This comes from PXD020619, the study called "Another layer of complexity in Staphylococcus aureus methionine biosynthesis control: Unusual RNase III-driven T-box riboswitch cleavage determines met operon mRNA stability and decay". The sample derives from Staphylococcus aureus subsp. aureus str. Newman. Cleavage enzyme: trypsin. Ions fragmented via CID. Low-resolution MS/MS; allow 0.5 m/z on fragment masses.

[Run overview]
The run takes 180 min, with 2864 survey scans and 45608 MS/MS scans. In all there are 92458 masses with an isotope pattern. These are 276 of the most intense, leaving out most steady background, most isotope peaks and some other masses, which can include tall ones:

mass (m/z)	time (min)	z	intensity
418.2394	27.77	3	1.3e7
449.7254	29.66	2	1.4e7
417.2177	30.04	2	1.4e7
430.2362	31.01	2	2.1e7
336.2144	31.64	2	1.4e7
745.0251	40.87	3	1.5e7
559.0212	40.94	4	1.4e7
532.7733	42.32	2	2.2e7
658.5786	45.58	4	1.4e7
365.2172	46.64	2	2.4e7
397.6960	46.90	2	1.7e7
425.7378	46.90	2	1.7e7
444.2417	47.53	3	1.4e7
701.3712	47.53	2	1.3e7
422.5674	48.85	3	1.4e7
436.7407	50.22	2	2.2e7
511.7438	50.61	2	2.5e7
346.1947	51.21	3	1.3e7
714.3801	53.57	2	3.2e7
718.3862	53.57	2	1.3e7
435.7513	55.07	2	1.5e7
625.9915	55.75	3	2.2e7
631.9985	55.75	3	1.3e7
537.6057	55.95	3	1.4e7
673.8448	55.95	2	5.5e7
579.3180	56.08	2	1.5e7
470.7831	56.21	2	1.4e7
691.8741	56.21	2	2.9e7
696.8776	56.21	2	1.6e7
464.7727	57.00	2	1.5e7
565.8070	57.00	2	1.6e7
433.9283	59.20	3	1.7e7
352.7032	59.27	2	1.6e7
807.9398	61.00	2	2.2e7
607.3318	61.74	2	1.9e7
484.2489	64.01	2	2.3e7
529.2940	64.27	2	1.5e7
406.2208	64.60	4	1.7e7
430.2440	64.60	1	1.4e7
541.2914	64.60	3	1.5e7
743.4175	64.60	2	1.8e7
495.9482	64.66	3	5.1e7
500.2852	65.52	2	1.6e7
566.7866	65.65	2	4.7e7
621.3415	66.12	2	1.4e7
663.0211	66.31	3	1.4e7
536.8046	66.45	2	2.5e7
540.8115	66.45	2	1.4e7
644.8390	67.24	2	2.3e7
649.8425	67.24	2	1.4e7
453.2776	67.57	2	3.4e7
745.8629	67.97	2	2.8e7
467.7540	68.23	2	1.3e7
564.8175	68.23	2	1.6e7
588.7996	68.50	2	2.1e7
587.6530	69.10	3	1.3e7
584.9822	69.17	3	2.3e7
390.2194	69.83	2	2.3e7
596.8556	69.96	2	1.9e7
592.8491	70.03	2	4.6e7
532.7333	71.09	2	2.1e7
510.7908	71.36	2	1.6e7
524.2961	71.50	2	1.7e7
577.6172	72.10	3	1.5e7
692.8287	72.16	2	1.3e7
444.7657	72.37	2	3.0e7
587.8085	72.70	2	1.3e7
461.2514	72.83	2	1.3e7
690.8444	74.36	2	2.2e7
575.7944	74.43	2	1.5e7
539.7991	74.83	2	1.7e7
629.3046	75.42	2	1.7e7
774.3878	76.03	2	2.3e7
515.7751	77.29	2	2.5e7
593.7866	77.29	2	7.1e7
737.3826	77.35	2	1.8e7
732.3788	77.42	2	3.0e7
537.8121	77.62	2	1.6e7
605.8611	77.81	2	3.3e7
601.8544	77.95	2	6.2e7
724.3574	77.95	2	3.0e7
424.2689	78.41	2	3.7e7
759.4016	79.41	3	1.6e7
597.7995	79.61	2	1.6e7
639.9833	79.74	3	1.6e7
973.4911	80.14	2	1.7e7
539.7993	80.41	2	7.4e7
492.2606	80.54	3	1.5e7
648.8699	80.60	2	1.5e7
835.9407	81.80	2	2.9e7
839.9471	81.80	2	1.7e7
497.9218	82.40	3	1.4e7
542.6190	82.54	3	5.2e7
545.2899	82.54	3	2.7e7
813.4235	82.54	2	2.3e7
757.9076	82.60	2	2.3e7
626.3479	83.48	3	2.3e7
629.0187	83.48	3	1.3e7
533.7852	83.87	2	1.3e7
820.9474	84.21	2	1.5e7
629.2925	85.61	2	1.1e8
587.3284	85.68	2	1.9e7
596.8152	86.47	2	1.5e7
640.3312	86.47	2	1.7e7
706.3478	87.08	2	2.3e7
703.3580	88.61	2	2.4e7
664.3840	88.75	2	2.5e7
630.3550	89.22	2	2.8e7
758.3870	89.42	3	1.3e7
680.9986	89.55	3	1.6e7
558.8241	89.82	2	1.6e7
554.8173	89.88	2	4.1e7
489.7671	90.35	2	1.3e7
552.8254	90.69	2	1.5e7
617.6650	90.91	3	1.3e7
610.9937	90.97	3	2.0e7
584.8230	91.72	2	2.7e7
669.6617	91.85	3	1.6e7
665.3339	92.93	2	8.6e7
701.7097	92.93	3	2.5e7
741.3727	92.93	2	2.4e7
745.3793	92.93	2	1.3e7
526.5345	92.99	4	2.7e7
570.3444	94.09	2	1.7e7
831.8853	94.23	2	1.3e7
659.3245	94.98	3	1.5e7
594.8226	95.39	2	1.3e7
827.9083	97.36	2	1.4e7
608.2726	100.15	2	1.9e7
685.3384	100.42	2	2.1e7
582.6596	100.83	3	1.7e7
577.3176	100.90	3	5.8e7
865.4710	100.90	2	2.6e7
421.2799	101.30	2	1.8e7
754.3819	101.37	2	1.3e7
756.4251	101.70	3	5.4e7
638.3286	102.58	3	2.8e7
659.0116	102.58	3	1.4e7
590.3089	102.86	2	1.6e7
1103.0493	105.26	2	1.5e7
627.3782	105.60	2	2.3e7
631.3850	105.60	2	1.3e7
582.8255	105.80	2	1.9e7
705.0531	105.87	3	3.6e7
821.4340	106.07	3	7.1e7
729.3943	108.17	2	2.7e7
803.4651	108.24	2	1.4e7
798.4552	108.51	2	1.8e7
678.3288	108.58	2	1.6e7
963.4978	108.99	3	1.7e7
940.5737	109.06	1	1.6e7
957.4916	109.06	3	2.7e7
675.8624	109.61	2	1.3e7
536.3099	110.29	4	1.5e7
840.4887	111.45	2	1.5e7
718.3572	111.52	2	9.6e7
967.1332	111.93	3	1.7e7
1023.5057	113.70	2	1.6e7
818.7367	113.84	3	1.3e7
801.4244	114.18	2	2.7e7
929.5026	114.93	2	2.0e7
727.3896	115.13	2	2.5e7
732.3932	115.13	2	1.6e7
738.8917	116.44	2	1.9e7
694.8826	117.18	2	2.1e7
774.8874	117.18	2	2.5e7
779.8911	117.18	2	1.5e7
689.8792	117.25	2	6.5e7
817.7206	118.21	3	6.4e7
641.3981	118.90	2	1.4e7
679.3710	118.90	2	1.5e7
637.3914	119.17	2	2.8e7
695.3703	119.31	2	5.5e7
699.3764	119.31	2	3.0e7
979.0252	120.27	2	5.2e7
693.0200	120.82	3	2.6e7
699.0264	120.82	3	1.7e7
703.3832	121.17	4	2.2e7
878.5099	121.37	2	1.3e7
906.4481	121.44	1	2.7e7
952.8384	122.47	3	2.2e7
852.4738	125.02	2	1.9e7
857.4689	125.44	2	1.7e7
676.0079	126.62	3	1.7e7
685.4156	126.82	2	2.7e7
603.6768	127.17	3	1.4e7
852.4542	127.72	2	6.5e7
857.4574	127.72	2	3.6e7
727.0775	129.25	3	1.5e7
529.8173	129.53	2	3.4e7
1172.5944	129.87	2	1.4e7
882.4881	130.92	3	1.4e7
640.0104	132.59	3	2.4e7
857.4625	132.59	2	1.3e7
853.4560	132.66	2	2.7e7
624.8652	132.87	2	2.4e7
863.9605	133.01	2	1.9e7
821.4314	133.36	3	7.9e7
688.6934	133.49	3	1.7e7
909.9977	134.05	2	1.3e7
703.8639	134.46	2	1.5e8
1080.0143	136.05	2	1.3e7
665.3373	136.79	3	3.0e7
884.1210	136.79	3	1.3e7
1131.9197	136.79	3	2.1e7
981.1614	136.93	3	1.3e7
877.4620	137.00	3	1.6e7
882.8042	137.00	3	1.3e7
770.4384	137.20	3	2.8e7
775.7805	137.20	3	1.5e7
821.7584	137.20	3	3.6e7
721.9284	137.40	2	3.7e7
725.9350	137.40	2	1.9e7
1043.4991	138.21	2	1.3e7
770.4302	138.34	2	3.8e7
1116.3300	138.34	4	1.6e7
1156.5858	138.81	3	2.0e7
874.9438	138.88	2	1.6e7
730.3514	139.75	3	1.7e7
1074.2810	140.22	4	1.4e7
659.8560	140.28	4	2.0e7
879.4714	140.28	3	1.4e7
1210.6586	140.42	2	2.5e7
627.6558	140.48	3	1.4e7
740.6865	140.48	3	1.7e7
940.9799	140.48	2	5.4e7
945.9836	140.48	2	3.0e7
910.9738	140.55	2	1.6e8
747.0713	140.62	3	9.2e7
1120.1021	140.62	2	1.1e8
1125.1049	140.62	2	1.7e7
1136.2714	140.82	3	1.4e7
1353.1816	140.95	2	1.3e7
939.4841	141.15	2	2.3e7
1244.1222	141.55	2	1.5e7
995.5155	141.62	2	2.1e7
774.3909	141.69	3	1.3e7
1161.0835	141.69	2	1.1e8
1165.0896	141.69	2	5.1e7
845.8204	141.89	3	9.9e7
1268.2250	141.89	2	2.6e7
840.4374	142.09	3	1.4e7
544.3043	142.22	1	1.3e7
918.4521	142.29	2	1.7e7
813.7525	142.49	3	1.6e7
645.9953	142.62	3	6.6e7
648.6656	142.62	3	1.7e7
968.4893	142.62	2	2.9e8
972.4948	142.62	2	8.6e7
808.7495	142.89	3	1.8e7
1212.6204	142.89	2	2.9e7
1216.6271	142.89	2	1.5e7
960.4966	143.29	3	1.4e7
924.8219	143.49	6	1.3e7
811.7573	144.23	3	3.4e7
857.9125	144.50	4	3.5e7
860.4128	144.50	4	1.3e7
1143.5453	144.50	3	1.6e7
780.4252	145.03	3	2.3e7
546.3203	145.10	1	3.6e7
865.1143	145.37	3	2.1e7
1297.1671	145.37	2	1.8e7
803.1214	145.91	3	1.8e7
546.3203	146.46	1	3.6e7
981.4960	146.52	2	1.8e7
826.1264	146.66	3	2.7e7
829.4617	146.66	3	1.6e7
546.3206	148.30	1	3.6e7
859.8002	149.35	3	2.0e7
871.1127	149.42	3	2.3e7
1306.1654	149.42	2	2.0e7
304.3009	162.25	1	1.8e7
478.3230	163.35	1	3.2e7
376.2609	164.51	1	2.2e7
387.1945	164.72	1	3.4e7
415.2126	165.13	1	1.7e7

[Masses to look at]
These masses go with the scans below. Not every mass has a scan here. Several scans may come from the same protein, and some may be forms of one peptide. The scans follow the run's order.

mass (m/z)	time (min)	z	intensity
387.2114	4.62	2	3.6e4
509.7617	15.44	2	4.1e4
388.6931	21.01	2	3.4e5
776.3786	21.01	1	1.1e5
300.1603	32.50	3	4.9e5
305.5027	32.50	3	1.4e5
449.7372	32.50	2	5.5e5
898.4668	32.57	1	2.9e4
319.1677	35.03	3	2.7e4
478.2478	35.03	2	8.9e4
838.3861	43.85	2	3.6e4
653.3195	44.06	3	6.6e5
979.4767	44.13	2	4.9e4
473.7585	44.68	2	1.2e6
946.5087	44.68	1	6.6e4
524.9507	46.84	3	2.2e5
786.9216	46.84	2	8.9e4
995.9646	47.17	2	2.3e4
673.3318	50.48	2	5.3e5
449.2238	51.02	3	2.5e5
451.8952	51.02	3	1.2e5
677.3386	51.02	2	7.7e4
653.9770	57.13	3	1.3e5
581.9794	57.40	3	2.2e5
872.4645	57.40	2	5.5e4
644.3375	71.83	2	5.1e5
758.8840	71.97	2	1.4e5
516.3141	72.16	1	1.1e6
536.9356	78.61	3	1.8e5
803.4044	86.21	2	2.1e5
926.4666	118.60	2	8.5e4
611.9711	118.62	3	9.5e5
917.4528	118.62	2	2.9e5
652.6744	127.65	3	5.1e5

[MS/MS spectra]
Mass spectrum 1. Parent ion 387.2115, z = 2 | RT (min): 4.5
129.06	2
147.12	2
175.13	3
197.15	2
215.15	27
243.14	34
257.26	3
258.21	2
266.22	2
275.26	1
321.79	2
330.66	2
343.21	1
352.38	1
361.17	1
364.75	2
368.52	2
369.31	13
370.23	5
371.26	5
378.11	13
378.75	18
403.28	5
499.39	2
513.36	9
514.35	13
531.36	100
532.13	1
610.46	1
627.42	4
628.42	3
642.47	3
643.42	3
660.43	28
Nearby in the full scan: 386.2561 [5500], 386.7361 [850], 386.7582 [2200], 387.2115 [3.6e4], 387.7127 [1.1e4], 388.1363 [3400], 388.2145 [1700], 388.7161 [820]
Putative IDs:
* IEQAANK	0.80
* something else	0.20
From: Two component transcriptional regulator, LytR (lytR, A0A9P3DMC3), if the peptide is right
Fragment assignments: 403.28 (y4) | 531.36 (y5 +Q) | 266.22 (y5^2) | 660.43 (y6 +E) | 330.66 (y6^2) | 243.14 (b2 +IE) | 371.26 (b3 +Q) | 513.36 (b5 +AA) | 627.42 (b6 +N) | 514.35 (y5-NH3) | 642.47 (y6-H2O) | 643.42 (y6-NH3) | 321.79 (y6-H2O^2) | 215.15 (a2) | 378.11 (p-H2O^2)

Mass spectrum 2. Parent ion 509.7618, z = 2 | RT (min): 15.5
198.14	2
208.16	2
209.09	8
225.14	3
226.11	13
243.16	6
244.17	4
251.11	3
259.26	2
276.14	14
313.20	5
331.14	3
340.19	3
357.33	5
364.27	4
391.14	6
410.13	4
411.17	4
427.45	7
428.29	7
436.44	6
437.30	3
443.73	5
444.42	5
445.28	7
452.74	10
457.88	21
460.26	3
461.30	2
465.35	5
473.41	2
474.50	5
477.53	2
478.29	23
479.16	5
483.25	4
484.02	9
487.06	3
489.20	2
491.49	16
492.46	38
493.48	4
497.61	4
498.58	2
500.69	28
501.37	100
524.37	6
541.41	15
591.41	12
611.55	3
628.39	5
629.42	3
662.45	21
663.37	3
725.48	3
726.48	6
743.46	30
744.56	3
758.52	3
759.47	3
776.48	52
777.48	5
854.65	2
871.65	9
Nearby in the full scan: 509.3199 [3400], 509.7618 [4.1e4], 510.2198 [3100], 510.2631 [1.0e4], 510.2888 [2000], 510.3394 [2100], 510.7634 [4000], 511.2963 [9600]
Putative IDs:
* NKNALSDKE	0.99
From: Uncharacterized protein (NWMN_1645, A0A0H3K8U0)
Fragment assignments: 276.14 (y2 +KE) | 478.29 (y4 +SD) | 591.41 (y5 +L) | 662.45 (y6 +A) | 776.48 (y7 +N) | 452.74 (y8^2 +K) | 243.16 (b2 +NK) | 357.33 (b3 +N) | 541.41 (b5 +AL) | 628.39 (b6 +S) | 743.46 (b7 +D) | 871.65 (b8 +K) | 259.26 (y2-NH3) | 460.26 (y4-H2O) | 758.52 (y7-H2O) | 759.47 (y7-NH3) | 225.14 (b2-H2O) | 226.11 (b2-NH3) | 340.19 (b3-NH3) | 524.37 (b5-NH3) | 725.48 (b7-H2O) | 726.48 (b7-NH3) | 500.69 (p-H2O^2) | 479.16 (y4 iso1) | 663.37 (y6 iso1) | 744.56 (b7 iso1) | 777.48 (y7 iso1)

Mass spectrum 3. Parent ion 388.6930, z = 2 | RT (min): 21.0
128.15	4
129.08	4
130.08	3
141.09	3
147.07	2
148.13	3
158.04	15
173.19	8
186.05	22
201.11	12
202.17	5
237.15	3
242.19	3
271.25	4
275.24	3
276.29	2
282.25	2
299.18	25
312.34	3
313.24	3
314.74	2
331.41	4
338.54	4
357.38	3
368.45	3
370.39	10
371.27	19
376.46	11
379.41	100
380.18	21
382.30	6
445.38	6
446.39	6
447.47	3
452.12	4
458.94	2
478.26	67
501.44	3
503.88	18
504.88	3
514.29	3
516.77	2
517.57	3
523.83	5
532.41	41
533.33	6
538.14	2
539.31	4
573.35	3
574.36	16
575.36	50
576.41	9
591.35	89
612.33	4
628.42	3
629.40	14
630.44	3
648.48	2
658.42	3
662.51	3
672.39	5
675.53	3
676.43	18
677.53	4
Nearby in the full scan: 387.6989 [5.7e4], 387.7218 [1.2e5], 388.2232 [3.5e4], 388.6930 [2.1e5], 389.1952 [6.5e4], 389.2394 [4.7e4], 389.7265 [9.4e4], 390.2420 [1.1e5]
Relative to scan 2, this peptide measures about 242.14 Da lighter. Shared peaks include that scan's y4 and y5. Shifted by that mass: that scan's b5 to 299.18 (b3 here), b8 to 629.40 (b6 here).
Putative IDs:
* NALSDKE	0.90
From: Uncharacterized protein (NWMN_1645, A0A0H3K8U0)
Fragment assignments: 148.13 (y1 +E) | 478.26 (y4 +SDK) | 591.35 (y5 +L) | 186.05 (b2 +NA) | 299.18 (b3 +L) | 629.40 (b6 +SDK) | 573.35 (y5-H2O) | 574.36 (y5-NH3) | 282.25 (b3-NH3) | 612.33 (b6-NH3) | 158.04 (a2) | 271.25 (a3) | 379.41 (p-H2O^2) | 630.44 (b6 iso1)

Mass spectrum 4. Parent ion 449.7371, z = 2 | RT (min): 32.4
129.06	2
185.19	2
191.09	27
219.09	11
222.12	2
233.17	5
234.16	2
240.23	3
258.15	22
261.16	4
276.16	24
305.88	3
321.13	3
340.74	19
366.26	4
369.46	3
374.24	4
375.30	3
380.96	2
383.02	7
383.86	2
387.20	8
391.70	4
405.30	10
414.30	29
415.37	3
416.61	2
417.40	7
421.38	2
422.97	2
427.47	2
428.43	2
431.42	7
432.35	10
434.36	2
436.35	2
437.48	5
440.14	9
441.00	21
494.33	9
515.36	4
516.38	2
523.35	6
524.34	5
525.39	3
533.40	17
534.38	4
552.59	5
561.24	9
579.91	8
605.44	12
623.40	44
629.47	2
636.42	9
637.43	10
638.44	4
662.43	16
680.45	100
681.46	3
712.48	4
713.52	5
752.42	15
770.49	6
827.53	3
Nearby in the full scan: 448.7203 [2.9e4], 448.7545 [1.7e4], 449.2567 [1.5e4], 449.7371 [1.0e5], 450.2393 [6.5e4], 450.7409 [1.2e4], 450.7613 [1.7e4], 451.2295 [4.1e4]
Putative IDs:
* AFFKEEK	0.99
From: Uncharacterized protein (NWMN_1645, A0A0H3K8U0)
Fragment assignments: 276.16 (y2 +EK) | 405.30 (y3 +E) | 533.40 (y4 +K) | 680.45 (y5 +F) | 340.74 (y5^2) | 827.53 (y6 +F) | 414.30 (y6^2) | 219.09 (b2 +AF) | 366.26 (b3 +F) | 494.33 (b4 +K) | 623.40 (b5 +E) | 752.42 (b6 +E) | 387.20 (y3-H2O) | 515.36 (y4-H2O) | 662.43 (y5-H2O) | 605.44 (b5-H2O) | 191.09 (a2) | 258.15 (y2-H2O or y4-H2O^2) | 441.00 (p-H2O^2) | 534.38 (y4 iso1) | 681.46 (y5 iso1)

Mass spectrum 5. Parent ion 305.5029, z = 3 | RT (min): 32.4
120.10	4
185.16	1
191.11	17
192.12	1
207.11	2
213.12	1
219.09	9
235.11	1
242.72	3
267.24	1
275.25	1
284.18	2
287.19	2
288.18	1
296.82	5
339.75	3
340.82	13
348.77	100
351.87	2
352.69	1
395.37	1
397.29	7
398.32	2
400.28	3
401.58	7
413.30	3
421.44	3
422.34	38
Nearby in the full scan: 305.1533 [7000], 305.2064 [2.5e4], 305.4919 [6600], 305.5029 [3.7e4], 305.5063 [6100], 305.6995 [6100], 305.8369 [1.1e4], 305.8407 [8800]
Against scan 4, this peptide measures about 16.03 Da heavier. The peaks in common include that scan's b2. Moved by the same mass, divided by the ion's charge: that scan's y5^2 to 348.77, y6^2 to 422.34.
Putative IDs:
* AFFK(+8)EEK(+8)	0.99
From: Uncharacterized protein (NWMN_1645, A0A0H3K8U0)
Fragment assignments: 284.18 (y2 +EK(+8)) | 348.77 (y5^2 +FK(+8)E) | 422.34 (y6^2 +F) | 219.09 (b2 +AF) | 191.11 (a2) | 120.10 (imm. F)

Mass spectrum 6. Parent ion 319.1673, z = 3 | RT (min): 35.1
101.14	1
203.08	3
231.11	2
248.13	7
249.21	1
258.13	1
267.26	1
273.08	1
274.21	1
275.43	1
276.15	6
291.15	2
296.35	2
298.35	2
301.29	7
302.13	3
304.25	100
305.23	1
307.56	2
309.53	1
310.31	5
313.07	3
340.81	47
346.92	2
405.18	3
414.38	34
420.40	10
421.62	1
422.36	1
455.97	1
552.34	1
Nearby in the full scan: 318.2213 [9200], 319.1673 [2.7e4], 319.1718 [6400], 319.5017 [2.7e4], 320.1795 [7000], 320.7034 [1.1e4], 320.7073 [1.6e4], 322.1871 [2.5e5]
Putative IDs:
* (cam)-AFFKEEK	0.85
* something else	0.15
From: Uncharacterized protein (NWMN_1645, A0A0H3K8U0)
Fragment assignments: 203.08 (y3^2 +EEK) | 414.38 (y6^2 +FFK) | 248.13 (a2) | 340.81 (y5^2 or b5^2)

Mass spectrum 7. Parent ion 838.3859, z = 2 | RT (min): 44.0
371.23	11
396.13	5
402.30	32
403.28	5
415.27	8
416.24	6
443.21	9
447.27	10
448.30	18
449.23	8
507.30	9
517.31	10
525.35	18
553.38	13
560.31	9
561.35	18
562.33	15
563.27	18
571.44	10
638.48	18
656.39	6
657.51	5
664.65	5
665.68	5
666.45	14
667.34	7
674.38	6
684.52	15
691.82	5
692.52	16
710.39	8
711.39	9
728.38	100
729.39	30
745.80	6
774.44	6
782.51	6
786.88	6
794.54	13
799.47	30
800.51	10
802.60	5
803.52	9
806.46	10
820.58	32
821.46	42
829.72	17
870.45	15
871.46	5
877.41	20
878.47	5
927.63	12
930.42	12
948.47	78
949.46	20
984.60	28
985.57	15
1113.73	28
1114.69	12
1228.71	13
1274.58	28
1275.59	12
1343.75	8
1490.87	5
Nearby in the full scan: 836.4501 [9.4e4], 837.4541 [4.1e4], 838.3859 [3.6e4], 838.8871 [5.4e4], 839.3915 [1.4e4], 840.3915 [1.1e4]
Putative IDs:
* GKFDDEGGAAPNN(deam)NLR	0.95
From: Uncharacterized protein (NWMN_1645, A0A0H3K8U0)
Fragment assignments: 402.30 (y3 +NLR) | 517.31 (y4 +N(deam)) | 728.38 (y6 +PN) | 799.47 (y7 +A) | 870.45 (y8 +A) | 927.63 (y9 +G) | 984.60 (y10 +G) | 1228.71 (y12 +DE) | 1343.75 (y13 +D) | 745.80 (y14^2 +F) | 448.30 (b4) | 563.27 (b5 +D) | 806.46 (b8 +EGG) | 877.41 (b9 +A) | 948.47 (b10 +A) | 1274.58 (b13 +PNN(deam)) | 710.39 (y6-H2O) | 711.39 (y6-NH3) | 782.51 (y7-NH3) | 674.38 (b6-H2O) | 930.42 (b10-H2O) | 829.72 (p-H2O^2) | 403.28 (y3 iso1) | 729.39 (y6 iso1) | 800.51 (y7 iso1) | 871.46 (y8 iso1) | 878.47 (b9 iso1) | 949.46 (b10 iso1) | 985.57 (y10 iso1) | 1275.59 (b13 iso1)

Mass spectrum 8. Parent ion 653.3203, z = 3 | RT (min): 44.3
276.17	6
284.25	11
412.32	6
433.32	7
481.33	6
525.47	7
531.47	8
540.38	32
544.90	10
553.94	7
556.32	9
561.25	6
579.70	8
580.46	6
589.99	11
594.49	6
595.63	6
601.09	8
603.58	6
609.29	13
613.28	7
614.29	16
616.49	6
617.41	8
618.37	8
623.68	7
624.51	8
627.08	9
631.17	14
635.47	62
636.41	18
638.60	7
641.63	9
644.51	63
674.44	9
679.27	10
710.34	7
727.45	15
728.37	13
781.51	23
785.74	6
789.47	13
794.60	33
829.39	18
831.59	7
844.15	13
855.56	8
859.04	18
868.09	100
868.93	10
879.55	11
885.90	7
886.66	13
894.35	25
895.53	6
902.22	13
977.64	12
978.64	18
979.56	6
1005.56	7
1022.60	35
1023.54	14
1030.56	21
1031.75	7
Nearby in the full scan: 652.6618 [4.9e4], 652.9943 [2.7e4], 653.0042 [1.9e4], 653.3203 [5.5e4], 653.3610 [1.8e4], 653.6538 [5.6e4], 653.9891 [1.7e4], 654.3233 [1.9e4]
Putative IDs:
* SK(+8)FTEYDNK(+8)TDESIEK(+8)	0.99
From: Uncharacterized protein (NWMN_1645, A0A0H3K8U0)
Fragment assignments: 284.25 (y2 +EK(+8)) | 613.28 (y5 +ESI) | 829.39 (y7 +TD) | 540.38 (y9^2 +NK(+8)) | 679.27 (y11^2 +YD) | 794.60 (y13^2 +TE) | 868.09 (y14^2 +F) | 879.55 (b7) | 781.51 (b13^2) | 710.34 (y6-H2O) | 531.47 (y9-H2O^2) | 859.04 (y14-H2O^2) | 556.32 (b9-H2O^2)

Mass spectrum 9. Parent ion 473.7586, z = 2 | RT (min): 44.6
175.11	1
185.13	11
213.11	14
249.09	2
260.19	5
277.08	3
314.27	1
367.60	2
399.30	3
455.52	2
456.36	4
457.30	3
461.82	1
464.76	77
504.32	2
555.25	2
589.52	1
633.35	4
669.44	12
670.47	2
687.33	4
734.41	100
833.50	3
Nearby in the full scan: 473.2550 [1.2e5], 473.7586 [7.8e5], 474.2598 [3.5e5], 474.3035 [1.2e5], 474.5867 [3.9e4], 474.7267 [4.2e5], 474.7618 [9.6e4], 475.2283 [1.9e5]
Putative IDs:
* IVTEEDLK	0.99
From: Uncharacterized protein (NWMN_1645, A0A0H3K8U0)
Fragment assignments: 260.19 (y2 +LK) | 504.32 (y4 +ED) | 633.35 (y5 +E) | 734.41 (y6 +T) | 367.60 (y6^2) | 833.50 (y7 +V) | 213.11 (b2 +IV) | 314.27 (b3 +T) | 687.33 (b6 +EED) | 669.44 (b6-H2O) | 185.13 (a2) | 464.76 (p-H2O^2) | 670.47 (b6-H2O iso1)

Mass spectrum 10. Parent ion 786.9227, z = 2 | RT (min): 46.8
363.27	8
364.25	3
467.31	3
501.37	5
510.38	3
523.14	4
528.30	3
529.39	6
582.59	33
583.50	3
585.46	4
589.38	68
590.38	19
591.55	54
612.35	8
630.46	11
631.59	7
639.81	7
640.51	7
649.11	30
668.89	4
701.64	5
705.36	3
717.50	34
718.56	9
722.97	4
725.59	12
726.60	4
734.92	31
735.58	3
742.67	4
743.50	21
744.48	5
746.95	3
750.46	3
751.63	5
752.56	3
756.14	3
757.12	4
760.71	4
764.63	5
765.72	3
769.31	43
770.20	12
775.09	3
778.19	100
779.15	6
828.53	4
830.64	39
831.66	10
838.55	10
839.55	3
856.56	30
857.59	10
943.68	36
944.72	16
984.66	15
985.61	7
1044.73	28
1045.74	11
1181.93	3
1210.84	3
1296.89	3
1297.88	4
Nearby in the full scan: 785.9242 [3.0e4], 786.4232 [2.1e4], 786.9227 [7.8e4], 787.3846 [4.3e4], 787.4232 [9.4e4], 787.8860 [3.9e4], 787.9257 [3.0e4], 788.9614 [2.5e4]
Putative IDs:
* YIDHTLLKPESTR	0.99
From: Deoxyribose-phosphate aldolase 1 (deoC1, P61108)
Fragment assignments: 363.27 (y3 +STR) | 589.38 (y5 +PE) | 717.50 (y6 +K) | 830.64 (y7 +L) | 943.68 (y8 +L) | 1044.73 (y9 +T) | 591.55 (y10^2 +H) | 1296.89 (y11 +D) | 649.11 (y11^2) | 529.39 (b4) | 630.46 (b5 +T) | 743.50 (b6 +L) | 856.56 (b7 +L) | 984.66 (b8 +K) | 1210.84 (b10 +PE) | 1297.88 (b11 +S) | 582.59 (y10-H2O^2) | 612.35 (b5-H2O) | 725.59 (b6-H2O) | 838.55 (b7-H2O) | 501.37 (a4) | 828.53 (a7) | 778.19 (p-H2O^2) | 590.38 (y5 iso1) | 718.56 (y6 iso1) | 726.60 (b6-H2O iso1) | 744.48 (b6 iso1) | 831.66 (y7 iso1) | 839.55 (b7-H2O iso1) | 857.59 (b7 iso1) | 944.72 (y8 iso1) | 985.61 (b8 iso1) | 1045.74 (y9 iso1)

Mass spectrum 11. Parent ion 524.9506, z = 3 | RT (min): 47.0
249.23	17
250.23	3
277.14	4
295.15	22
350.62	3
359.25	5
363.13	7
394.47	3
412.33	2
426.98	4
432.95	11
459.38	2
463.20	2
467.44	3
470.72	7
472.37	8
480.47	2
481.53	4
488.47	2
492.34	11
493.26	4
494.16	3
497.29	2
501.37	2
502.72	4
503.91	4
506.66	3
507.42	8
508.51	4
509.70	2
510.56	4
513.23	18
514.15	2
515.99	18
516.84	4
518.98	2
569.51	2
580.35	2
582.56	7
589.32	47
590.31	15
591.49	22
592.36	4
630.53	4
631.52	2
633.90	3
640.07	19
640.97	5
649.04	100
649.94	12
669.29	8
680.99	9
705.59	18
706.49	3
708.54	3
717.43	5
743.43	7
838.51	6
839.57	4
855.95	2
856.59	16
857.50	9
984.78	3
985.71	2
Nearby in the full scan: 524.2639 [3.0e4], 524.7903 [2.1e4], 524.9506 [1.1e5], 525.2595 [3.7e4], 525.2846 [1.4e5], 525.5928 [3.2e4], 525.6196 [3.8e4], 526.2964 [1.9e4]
The same neutral mass as scan 10, at another charge and at about the same time. Shared peaks include scan 10's b6, b7, y5, y6, y10^2 and y11^2.
Putative IDs:
* YIDHTLLKPESTR	0.99
From: Deoxyribose-phosphate aldolase 1 (deoC1, P61108)
Fragment assignments: 492.34 (y4) | 589.32 (y5 +P) | 295.15 (y5^2) | 717.43 (y6 +K) | 359.25 (y6^2) | 472.37 (y8^2 +LL) | 591.49 (y10^2 +HT) | 649.04 (y11^2 +D) | 432.95 (y11^3) | 705.59 (y12^2 +I) | 277.14 (b2 +YI) | 743.43 (b6) | 856.59 (b7 +L) | 640.07 (y11-H2O^2) | 838.51 (b7-H2O) | 249.23 (a2) | 493.26 (y4 iso1) | 590.31 (y5 iso1) | 839.57 (b7-H2O iso1) | 857.50 (b7 iso1)

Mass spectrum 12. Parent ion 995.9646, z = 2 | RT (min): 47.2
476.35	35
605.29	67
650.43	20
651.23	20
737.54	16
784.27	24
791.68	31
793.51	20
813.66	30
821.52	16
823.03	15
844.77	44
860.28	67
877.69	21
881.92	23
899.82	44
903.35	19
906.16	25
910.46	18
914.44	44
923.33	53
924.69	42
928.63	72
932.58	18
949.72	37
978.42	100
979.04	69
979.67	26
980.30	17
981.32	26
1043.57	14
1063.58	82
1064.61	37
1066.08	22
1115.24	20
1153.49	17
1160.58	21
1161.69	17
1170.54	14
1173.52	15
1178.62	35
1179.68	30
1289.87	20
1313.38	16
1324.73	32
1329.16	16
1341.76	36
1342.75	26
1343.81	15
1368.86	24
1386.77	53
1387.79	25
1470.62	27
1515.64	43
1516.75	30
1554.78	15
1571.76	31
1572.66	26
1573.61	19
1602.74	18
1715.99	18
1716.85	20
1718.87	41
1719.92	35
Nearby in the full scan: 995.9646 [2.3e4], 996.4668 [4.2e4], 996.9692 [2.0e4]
Putative IDs:
* (cam)-SKFTEYDNKTDESIEK	0.70
* something else	0.30
From: Uncharacterized protein (NWMN_1645, A0A0H3K8U0), if the peptide is right
Fragment assignments: 476.35 (y4) | 605.29 (y5 +E) | 821.52 (y7 +TD) | 949.72 (y8 +K) | 1063.58 (y9 +N) | 1178.62 (y10 +D) | 1341.76 (y11 +Y) | 1470.62 (y12 +E) | 1571.76 (y13 +T) | 1718.87 (y14 +F) | 860.28 (y14^2) | 650.43 (b5) | 813.66 (b6 +Y) | 928.63 (b7 +D) | 1170.54 (b9 +NK) | 1386.77 (b11 +TD) | 1515.64 (b12 +E) | 1602.74 (b13 +S) | 1715.99 (b14 +I) | 932.58 (y8-NH3) | 1160.58 (y10-H2O) | 1554.78 (y13-NH3) | 910.46 (b7-H2O) | 1153.49 (b9-NH3) | 1064.61 (y9 iso1) | 1161.69 (y10-H2O iso1) | 1179.68 (y10 iso1) | 1342.75 (y11 iso1) | 1387.79 (b11 iso1) | 1516.75 (b12 iso1) | 1572.66 (y13 iso1) | 1716.85 (b14 iso1) | 1719.92 (y14 iso1)

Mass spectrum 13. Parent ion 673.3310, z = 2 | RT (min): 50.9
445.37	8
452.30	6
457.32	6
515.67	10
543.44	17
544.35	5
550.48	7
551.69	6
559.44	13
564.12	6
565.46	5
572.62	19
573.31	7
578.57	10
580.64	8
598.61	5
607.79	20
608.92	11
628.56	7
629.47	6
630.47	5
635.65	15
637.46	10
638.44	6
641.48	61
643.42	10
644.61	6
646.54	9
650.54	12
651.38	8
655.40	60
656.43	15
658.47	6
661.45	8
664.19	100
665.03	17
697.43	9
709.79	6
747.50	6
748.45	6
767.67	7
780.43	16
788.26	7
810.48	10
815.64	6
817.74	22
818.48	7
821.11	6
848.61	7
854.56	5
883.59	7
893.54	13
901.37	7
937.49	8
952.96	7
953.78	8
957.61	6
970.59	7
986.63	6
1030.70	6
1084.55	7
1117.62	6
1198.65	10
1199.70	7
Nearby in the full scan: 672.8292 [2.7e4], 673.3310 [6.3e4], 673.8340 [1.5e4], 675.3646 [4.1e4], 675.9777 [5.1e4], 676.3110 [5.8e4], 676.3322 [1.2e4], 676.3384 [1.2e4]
Putative IDs:
* MPFSSVHDAQVK	0.90
* SLNHIENEFNK via the M+1 peak	0.05
Different peptides fit this precursor.
From: Uncharacterized protein (NWMN_2376, A0A0H3KIR9)
Fragment assignments for the leading candidate: 445.37 (y4) | 697.43 (y6 +HD) | 970.59 (y9 +SSV) | 1117.62 (y10 +F) | 559.44 (y10^2) | 607.79 (y11^2 +P) | 901.37 (b8) | 664.19 (p-H2O^2)

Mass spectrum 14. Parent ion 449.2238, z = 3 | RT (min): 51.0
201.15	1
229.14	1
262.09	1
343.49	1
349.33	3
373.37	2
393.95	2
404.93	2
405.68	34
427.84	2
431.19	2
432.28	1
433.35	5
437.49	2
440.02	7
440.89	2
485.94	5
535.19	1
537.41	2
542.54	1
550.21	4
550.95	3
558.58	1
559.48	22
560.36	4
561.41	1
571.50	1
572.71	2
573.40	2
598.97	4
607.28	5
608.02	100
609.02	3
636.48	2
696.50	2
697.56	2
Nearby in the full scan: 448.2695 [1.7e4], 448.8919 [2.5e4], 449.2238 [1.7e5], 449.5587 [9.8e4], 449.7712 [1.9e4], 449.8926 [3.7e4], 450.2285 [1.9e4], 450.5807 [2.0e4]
The same neutral mass as scan 13, at another charge and at about the same time. The peaks in common include that scan's y6, y10^2 and y11^2.
Putative IDs:
* MPFSSVHDAQVK	0.99
From: Uncharacterized protein (NWMN_2376, A0A0H3KIR9)
Fragment assignments: 697.56 (y6) | 349.33 (y6^2) | 485.94 (y9^2 +SSV) | 559.48 (y10^2 +F) | 373.37 (y10^3) | 608.02 (y11^2 +P) | 405.68 (y11^3) | 550.21 (b5) | 433.35 (y8-H2O^2) | 598.97 (y11-H2O^2)

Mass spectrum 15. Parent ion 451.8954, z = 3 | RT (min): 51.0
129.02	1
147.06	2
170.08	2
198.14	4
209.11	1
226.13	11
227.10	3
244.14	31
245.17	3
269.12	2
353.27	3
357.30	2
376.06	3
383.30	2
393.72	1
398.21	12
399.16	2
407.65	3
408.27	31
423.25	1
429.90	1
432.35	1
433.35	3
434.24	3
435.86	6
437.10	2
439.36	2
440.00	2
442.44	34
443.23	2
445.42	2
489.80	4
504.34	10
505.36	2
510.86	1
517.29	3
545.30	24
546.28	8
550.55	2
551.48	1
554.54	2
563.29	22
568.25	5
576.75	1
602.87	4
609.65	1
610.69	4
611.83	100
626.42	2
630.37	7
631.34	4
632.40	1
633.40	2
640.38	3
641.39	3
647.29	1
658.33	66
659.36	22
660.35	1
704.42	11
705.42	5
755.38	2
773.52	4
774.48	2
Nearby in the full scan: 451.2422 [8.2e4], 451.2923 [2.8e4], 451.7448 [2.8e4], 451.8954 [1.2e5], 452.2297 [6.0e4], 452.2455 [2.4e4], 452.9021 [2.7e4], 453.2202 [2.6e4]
Relative to scan 14, this peptide measures about 8.01 Da heavier. Shifted by that mass, divided by the ion's charge: scan 14's y6^2 to 353.27, y9^2 to 489.80, y10^2 to 563.29, y11^2 to 611.83, y11^3 to 408.27.
Putative IDs:
* MPFSSVHDAQVK(+8)	0.99
From: Uncharacterized protein (NWMN_2376, A0A0H3KIR9)
Fragment assignments: 568.25 (y5) | 353.27 (y6^2 +H) | 489.80 (y9^2 +SSV) | 563.29 (y10^2 +F) | 611.83 (y11^2 +P) | 408.27 (y11^3) | 442.44 (b8-H2O^2)

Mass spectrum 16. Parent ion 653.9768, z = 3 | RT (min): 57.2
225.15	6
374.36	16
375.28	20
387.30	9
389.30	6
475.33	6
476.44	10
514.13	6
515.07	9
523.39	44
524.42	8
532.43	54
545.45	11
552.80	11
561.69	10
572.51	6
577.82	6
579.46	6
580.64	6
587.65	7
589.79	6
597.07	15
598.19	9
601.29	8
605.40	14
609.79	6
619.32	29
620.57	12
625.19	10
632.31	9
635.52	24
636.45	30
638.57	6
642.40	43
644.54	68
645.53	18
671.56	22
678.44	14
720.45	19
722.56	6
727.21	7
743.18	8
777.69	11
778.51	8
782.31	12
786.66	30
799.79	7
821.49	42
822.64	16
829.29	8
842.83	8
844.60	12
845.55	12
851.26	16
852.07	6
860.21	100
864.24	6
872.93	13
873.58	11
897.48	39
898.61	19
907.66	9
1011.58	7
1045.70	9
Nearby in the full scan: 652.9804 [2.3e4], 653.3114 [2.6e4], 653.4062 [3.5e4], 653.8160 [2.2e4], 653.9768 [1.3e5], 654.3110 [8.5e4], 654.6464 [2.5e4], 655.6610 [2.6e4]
Putative IDs:
* (+26)-SKFTEYDNKTDESIEK	0.85
* something else	0.15
From: Uncharacterized protein (NWMN_1645, A0A0H3K8U0)
Fragment assignments: 476.44 (y4) | 605.40 (y5 +E) | 720.45 (y6 +D) | 821.49 (y7 +T) | 475.33 (y8^2 +K) | 532.43 (y9^2 +N) | 589.79 (y10^2 +D) | 671.56 (y11^2 +Y) | 860.21 (y14^2 +FTE) | 619.32 (b5) | 782.31 (b6 +Y) | 897.48 (b7 +D) | 1011.58 (b8 +N) | 678.44 (b11^2 +KTD) | 743.18 (b12^2 +E) | 907.66 (b15^2 +SIE) | 523.39 (y9-H2O^2) | 225.15 (b2-NH3) | 601.29 (b5-H2O) | 786.66 (y13^2 or b13^2) | 822.64 (y7 iso1) | 898.61 (b7 iso1)

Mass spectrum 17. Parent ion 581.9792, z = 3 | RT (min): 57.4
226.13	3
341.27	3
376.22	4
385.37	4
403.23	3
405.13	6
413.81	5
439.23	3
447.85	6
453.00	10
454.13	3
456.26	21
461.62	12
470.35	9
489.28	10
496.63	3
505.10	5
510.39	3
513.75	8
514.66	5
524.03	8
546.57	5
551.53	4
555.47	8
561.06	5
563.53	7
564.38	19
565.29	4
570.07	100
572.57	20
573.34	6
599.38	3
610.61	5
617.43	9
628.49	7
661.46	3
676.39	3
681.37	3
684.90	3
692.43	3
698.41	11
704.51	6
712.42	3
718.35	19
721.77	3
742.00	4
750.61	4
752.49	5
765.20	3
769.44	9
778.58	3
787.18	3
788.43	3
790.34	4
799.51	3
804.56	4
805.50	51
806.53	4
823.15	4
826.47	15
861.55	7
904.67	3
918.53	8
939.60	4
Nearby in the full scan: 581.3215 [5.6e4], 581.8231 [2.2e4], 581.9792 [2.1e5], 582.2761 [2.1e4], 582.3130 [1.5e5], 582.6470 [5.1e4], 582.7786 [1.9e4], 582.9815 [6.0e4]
Putative IDs:
* VKDNLQQISTQINDK	0.99
From: Pyridoxal phosphate homeostasis protein (NWMN_1098, A0A0H3K8A7)
Fragment assignments: 376.22 (y3 +NDK) | 489.28 (y4 +I) | 617.43 (y5 +Q) | 718.35 (y6 +T) | 805.50 (y7 +S) | 403.23 (y7^2) | 918.53 (y8 +I) | 823.15 (y14^2) | 698.41 (b6) | 826.47 (b7 +Q) | 413.81 (b7^2) | 939.60 (b8 +I) | 470.35 (b8^2) | 564.38 (b10^2 +ST) | 628.49 (b11^2 +Q) | 684.90 (b12^2 +I) | 742.00 (b13^2 +N) | 799.51 (b14^2 +D) | 599.38 (y5-H2O) | 439.23 (b4-H2O) | 681.37 (b6-NH3) | 461.62 (b8-H2O^2 or b8-NH3^2) | 806.53 (y7 iso1)

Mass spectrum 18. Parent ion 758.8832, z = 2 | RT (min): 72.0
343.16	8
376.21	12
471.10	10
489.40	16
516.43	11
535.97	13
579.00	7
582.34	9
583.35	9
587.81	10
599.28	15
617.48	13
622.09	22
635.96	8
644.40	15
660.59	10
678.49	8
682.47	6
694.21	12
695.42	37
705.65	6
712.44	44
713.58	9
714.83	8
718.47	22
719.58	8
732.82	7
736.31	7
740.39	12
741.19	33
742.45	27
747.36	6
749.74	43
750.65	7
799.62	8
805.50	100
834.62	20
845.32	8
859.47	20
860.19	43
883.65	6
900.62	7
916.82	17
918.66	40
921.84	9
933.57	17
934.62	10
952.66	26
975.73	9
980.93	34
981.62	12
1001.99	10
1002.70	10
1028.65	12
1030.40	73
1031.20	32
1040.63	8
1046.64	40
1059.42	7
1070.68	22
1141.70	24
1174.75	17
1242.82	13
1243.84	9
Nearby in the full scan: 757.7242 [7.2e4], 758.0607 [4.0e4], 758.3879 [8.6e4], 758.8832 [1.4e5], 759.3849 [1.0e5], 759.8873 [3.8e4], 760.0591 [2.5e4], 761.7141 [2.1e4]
Relative to scan 17, the neutral mass is about 227.16 Da lighter. Shared peaks include scan 17's y3, y4, y5, y6, y7 and y8. Shifted by that mass: scan 17's b7 to 599.28 (b5 here), b8 to 712.44 (b6 here).
Putative IDs:
* DNLQQISTQINDK	0.99
From: Pyridoxal phosphate homeostasis protein (NWMN_1098, A0A0H3K8A7)
Fragment assignments: 376.21 (y3 +NDK) | 489.40 (y4 +I) | 617.48 (y5 +Q) | 718.47 (y6 +T) | 805.50 (y7 +S) | 918.66 (y8 +I) | 1046.64 (y9 +Q) | 1174.75 (y10 +Q) | 587.81 (y10^2) | 644.40 (y11^2 +L) | 343.16 (b3 +DNL) | 599.28 (b5 +QQ) | 712.44 (b6 +I) | 799.62 (b7 +S) | 1141.70 (b10 +TQI) | 579.00 (y10-H2O^2) | 582.34 (b5-NH3) | 695.42 (b6-NH3) | 883.65 (b8-NH3) | 1028.65 (b9 or y9-H2O) | 749.74 (p-H2O^2) | 713.58 (b6 iso1) | 719.58 (y6 iso1)

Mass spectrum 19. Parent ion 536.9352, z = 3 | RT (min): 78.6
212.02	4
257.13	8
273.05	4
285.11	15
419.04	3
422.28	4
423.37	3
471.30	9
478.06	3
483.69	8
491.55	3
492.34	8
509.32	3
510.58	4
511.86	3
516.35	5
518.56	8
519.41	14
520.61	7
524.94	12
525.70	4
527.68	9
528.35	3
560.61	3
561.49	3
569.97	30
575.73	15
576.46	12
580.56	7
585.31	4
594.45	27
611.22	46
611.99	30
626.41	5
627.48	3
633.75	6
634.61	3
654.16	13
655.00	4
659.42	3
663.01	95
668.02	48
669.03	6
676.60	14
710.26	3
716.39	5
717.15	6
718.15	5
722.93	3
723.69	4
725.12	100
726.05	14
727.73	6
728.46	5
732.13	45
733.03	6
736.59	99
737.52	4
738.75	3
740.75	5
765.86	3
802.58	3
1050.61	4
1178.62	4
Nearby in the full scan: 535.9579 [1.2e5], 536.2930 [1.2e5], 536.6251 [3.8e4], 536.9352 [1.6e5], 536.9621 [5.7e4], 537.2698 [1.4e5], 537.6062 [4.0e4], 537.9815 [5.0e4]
Putative IDs:
* HFGENRLEGFFQK	0.99
From: Pyridoxal phosphate homeostasis protein (NWMN_1098, A0A0H3K8A7)
Fragment assignments: 422.28 (y3 +FQK) | 626.41 (y5 +GF) | 569.97 (y9^2) | 663.01 (y11^2 +GE) | 736.59 (y12^2 +F) | 285.11 (b2 +HF) | 471.30 (b4 +GE) | 492.34 (b8^2) | 594.45 (b10^2 +GF) | 668.02 (b11^2 +F) | 732.13 (b12^2 +Q) | 483.69 (b8-NH3^2 or b8-H2O^2) | 654.16 (y11-H2O^2 or y11-NH3^2)

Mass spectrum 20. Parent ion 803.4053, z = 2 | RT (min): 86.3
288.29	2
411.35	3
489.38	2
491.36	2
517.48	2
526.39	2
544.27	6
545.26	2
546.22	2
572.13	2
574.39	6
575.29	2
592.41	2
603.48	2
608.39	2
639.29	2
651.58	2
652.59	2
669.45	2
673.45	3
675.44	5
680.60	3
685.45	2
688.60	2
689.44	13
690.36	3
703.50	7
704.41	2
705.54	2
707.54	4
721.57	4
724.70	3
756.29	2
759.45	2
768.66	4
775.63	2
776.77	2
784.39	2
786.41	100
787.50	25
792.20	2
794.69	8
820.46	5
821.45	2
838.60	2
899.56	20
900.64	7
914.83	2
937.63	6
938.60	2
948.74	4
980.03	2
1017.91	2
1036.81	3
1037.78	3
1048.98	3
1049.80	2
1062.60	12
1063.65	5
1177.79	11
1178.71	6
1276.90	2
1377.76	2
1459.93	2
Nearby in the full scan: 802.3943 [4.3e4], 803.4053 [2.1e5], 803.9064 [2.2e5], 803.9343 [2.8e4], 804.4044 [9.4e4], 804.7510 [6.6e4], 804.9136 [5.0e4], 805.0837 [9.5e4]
Putative IDs:
* VETVDYLPGDEAGIK	0.99
From: Peptide chain release factor 2 (prfB, Q99VM1)
Fragment assignments: 689.44 (y7) | 786.41 (y8 +P) | 899.56 (y9 +L) | 1062.60 (y10 +Y) | 1177.79 (y11 +D) | 1377.76 (y13 +TV) | 544.27 (b5) | 707.54 (b6 +Y) | 820.46 (b7 +L) | 411.35 (b4-H2O) | 526.39 (b5-H2O) | 794.69 (p-H2O^2) | 545.26 (b5 iso1) | 787.50 (y8 iso1) | 821.45 (b7 iso1) | 900.64 (y9 iso1) | 1063.65 (y10 iso1) | 1178.71 (y11 iso1)

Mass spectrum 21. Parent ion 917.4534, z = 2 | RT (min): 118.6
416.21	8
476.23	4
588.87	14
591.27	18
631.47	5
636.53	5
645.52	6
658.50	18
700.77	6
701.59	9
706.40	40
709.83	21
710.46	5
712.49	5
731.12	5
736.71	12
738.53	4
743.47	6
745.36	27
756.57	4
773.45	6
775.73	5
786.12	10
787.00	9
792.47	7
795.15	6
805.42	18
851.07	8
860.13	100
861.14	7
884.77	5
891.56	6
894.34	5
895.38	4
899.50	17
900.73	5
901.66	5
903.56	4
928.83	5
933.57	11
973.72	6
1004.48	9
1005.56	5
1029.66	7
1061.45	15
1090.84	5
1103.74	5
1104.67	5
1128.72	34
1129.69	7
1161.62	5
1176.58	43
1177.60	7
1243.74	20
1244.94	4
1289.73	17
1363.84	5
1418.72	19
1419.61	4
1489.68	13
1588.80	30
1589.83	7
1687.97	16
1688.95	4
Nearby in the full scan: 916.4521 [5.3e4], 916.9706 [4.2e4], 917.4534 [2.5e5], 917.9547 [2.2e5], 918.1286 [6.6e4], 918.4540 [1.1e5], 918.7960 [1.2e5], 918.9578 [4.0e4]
Putative IDs:
* DGRFDDVQQDIEAVVK	0.99
From: Deoxyribose-phosphate aldolase 1 (deoC1, P61108) (or a close relative)
Fragment assignments: 416.21 (y4) | 658.50 (y6 +IE) | 773.45 (y7 +D) | 901.66 (y8 +Q) | 1029.66 (y9 +Q) | 1128.72 (y10 +V) | 1243.74 (y11 +D) | 860.13 (y15^2) | 476.23 (b4) | 591.27 (b5 +D) | 706.40 (b6 +D) | 805.42 (b7 +V) | 933.57 (b8 +Q) | 1061.45 (b9 +Q) | 1176.58 (b10 +D) | 588.87 (b10^2) | 1289.73 (b11 +I) | 1418.72 (b12 +E) | 709.83 (b12^2) | 1489.68 (b13 +A) | 1588.80 (b14 +V) | 1687.97 (b15 +V) | 756.57 (y7-NH3) | 786.12 (b14-H2O^2) | 1129.69 (y10 iso1) | 1177.60 (b10 iso1) | 1244.94 (y11 iso1) | 1419.61 (b12 iso1) | 1589.83 (b14 iso1) | 1688.95 (b15 iso1)

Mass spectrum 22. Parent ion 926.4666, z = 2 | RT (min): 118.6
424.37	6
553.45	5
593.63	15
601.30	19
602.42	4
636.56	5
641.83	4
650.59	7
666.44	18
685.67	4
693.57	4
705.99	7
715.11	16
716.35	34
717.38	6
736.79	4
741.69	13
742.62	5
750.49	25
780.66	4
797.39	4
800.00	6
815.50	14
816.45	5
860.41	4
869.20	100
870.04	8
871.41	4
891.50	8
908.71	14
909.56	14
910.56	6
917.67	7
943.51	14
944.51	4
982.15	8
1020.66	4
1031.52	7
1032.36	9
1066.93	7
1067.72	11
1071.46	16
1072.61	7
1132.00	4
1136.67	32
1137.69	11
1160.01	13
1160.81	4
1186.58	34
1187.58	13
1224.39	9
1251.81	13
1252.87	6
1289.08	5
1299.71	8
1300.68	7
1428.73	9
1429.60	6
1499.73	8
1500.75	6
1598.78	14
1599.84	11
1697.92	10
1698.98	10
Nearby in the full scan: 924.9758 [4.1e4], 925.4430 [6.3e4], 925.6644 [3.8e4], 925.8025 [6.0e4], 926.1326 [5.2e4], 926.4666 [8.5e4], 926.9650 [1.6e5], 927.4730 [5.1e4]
Putative IDs:
* DGR(+10)FDDVQQDIEAVVK(+8)	0.99
From: Deoxyribose-phosphate aldolase 1 (deoC1, P61108) (or a close relative)
Fragment assignments: 424.37 (y4) | 553.45 (y5 +E) | 666.44 (y6 +I) | 909.56 (y8 +QD) | 1136.67 (y10 +VQ) | 1251.81 (y11 +D) | 869.20 (y15^2) | 601.30 (b5) | 716.35 (b6 +D) | 815.50 (b7 +V) | 943.51 (b8 +Q) | 1071.46 (b9 +Q) | 1186.58 (b10 +D) | 1299.71 (b11 +I) | 1428.73 (b12 +E) | 715.11 (b12^2) | 1499.73 (b13 +A) | 750.49 (b13^2) | 1598.78 (b14 +V) | 1697.92 (b15 +V) | 891.50 (y8-H2O) | 1020.66 (y9-NH3) | 797.39 (b7-H2O) | 917.67 (p-H2O^2) | 602.42 (b5 iso1) | 717.38 (b6 iso1) | 816.45 (b7 iso1) | 910.56 (y8 iso1) | 944.51 (b8 iso1) | 1072.61 (b9 iso1) | 1137.69 (y10 iso1) | 1187.58 (b10 iso1) | 1252.87 (y11 iso1) | 1300.68 (b11 iso1) | 1429.60 (b12 iso1) | 1500.75 (b13 iso1) | 1599.84 (b14 iso1) | 1698.98 (b15 iso1)

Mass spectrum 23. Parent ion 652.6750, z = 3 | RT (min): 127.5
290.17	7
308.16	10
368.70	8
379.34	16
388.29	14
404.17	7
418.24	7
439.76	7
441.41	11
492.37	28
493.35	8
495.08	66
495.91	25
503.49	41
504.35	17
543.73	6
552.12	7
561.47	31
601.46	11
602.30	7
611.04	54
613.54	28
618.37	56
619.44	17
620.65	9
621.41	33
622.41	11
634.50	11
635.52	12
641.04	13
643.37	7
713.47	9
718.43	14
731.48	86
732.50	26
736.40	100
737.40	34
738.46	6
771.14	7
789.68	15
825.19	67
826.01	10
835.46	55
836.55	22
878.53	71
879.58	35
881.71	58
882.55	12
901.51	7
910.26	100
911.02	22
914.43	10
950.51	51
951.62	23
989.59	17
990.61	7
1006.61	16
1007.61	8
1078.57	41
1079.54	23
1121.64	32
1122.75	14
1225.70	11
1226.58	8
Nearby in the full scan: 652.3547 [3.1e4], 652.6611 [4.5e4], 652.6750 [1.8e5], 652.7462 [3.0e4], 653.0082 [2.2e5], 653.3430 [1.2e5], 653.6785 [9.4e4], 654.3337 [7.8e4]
Putative IDs:
* HGIALEDVDQFIDDLKK	0.99
From: Pyridoxal phosphate homeostasis protein (NWMN_1098, A0A0H3K8A7)
Fragment assignments: 388.29 (y3 +LKK) | 503.49 (y4 +D) | 618.37 (y5 +D) | 731.48 (y6 +I) | 878.53 (y7 +F) | 439.76 (y7^2) | 1006.61 (y8 +Q) | 1121.64 (y9 +D) | 561.47 (y9^2) | 611.04 (y10^2 +V) | 789.68 (y13^2 +LED) | 825.19 (y14^2 +A) | 881.71 (y15^2 +I) | 910.26 (y16^2 +G) | 308.16 (b3 +HGI) | 379.34 (b4 +A) | 492.37 (b5 +L) | 621.41 (b6 +E) | 736.40 (b7 +D) | 835.46 (b8 +V) | 418.24 (b8^2) | 950.51 (b9 +D) | 1078.57 (b10 +Q) | 1225.70 (b11 +F) | 613.54 (b11^2) | 713.47 (y6-H2O) | 989.59 (y8-NH3) | 290.17 (b3-H2O) | 718.43 (b7-H2O or b13-H2O^2) | 493.35 (b5 iso1) | 504.35 (y4 iso1) | 619.44 (y5 iso1) | 622.41 (b6 iso1) | 732.50 (y6 iso1) | 737.40 (b7 iso1) | 836.55 (b8 iso1) | 879.58 (y7 iso1) | 951.62 (b9 iso1) | 990.61 (y8-NH3 iso1) | 1007.61 (y8 iso1) | 1079.54 (b10 iso1) | 1122.75 (y9 iso1) | 1226.58 (b11 iso1)

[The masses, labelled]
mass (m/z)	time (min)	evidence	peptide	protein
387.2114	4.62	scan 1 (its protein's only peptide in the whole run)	IEQAANK (uncertain)	lytR, if the peptide is right (rests on one peptide)
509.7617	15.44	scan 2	NKNALSDKE	Uncharacterized protein (A0A0H3K8U0)
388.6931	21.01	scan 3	NALSDKE	Uncharacterized protein (A0A0H3K8U0)
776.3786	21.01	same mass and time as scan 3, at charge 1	NALSDKE	Uncharacterized protein (A0A0H3K8U0)
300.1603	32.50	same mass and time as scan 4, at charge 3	AFFKEEK	Uncharacterized protein (A0A0H3K8U0)
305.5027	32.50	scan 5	AFFK(+8)EEK(+8)	Uncharacterized protein (A0A0H3K8U0)
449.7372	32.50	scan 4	AFFKEEK	Uncharacterized protein (A0A0H3K8U0)
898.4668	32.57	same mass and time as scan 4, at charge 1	AFFKEEK	Uncharacterized protein (A0A0H3K8U0)
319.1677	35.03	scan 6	(cam)-AFFKEEK	Uncharacterized protein (A0A0H3K8U0)
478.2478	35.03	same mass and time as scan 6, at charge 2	(cam)-AFFKEEK	Uncharacterized protein (A0A0H3K8U0)
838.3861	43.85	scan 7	GKFDDEGGAAPNN(deam)NLR	Uncharacterized protein (A0A0H3K8U0)
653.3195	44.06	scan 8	SK(+8)FTEYDNK(+8)TDESIEK(+8)	Uncharacterized protein (A0A0H3K8U0)
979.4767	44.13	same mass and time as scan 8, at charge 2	SK(+8)FTEYDNK(+8)TDESIEK(+8)	Uncharacterized protein (A0A0H3K8U0)
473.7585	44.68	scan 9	IVTEEDLK	Uncharacterized protein (A0A0H3K8U0)
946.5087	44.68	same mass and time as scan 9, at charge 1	IVTEEDLK	Uncharacterized protein (A0A0H3K8U0)
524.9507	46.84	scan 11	YIDHTLLKPESTR	deoC1
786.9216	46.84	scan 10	YIDHTLLKPESTR	deoC1
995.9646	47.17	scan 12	(cam)-SKFTEYDNKTDESIEK (uncertain)	Uncharacterized protein (A0A0H3K8U0), if the peptide is right
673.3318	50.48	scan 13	MPFSSVHDAQVK	Uncharacterized protein (A0A0H3KIR9)
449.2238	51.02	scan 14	MPFSSVHDAQVK	Uncharacterized protein (A0A0H3KIR9)
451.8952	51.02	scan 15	MPFSSVHDAQVK(+8)	Uncharacterized protein (A0A0H3KIR9)
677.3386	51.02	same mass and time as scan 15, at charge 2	MPFSSVHDAQVK(+8)	Uncharacterized protein (A0A0H3KIR9)
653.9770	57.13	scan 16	(+26)-SKFTEYDNKTDESIEK	Uncharacterized protein (A0A0H3K8U0)
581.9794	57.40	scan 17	VKDNLQQISTQINDK	Pyridoxal phosphate homeostasis protein (A0A0H3K8A7)
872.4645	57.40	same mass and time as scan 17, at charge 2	VKDNLQQISTQINDK	Pyridoxal phosphate homeostasis protein (A0A0H3K8A7)
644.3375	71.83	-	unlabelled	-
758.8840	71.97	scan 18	DNLQQISTQINDK	Pyridoxal phosphate homeostasis protein (A0A0H3K8A7)
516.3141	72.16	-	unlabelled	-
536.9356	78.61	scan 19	HFGENRLEGFFQK	Pyridoxal phosphate homeostasis protein (A0A0H3K8A7)
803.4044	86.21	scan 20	VETVDYLPGDEAGIK	prfB
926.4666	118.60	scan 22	DGR(+10)FDDVQQDIEAVVK(+8)	deoC1 (or a close relative)
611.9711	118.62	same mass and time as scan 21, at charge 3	DGRFDDVQQDIEAVVK	deoC1 (or a close relative)
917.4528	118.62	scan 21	DGRFDDVQQDIEAVVK	deoC1 (or a close relative)
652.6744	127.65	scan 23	HGIALEDVDQFIDDLKK	Pyridoxal phosphate homeostasis protein (A0A0H3K8A7)

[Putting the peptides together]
- Scans 2, 3, 4, 5, 6, 7, 8, 9 and 16: 6 peptides of Uncharacterized protein (NWMN_1645, A0A0H3K8U0). These scans cover residues 84-130 and 132-140 of its 140 residues. Scan 12 may belong here too.
- Scans 10, 11, 21 and 22: 2 peptides of Deoxyribose-phosphate aldolase 1 (deoC1, P61108). These scans cover residues 6-18 and 99-114 of its 220 residues. 1 of the peptides could also come from a close relative.
- Scans 17, 18, 19 and 23: 4 peptides of Pyridoxal phosphate homeostasis protein (NWMN_1098, A0A0H3K8A7). These scans cover residues 3-17, 51-63 and 129-145 of its 224 residues.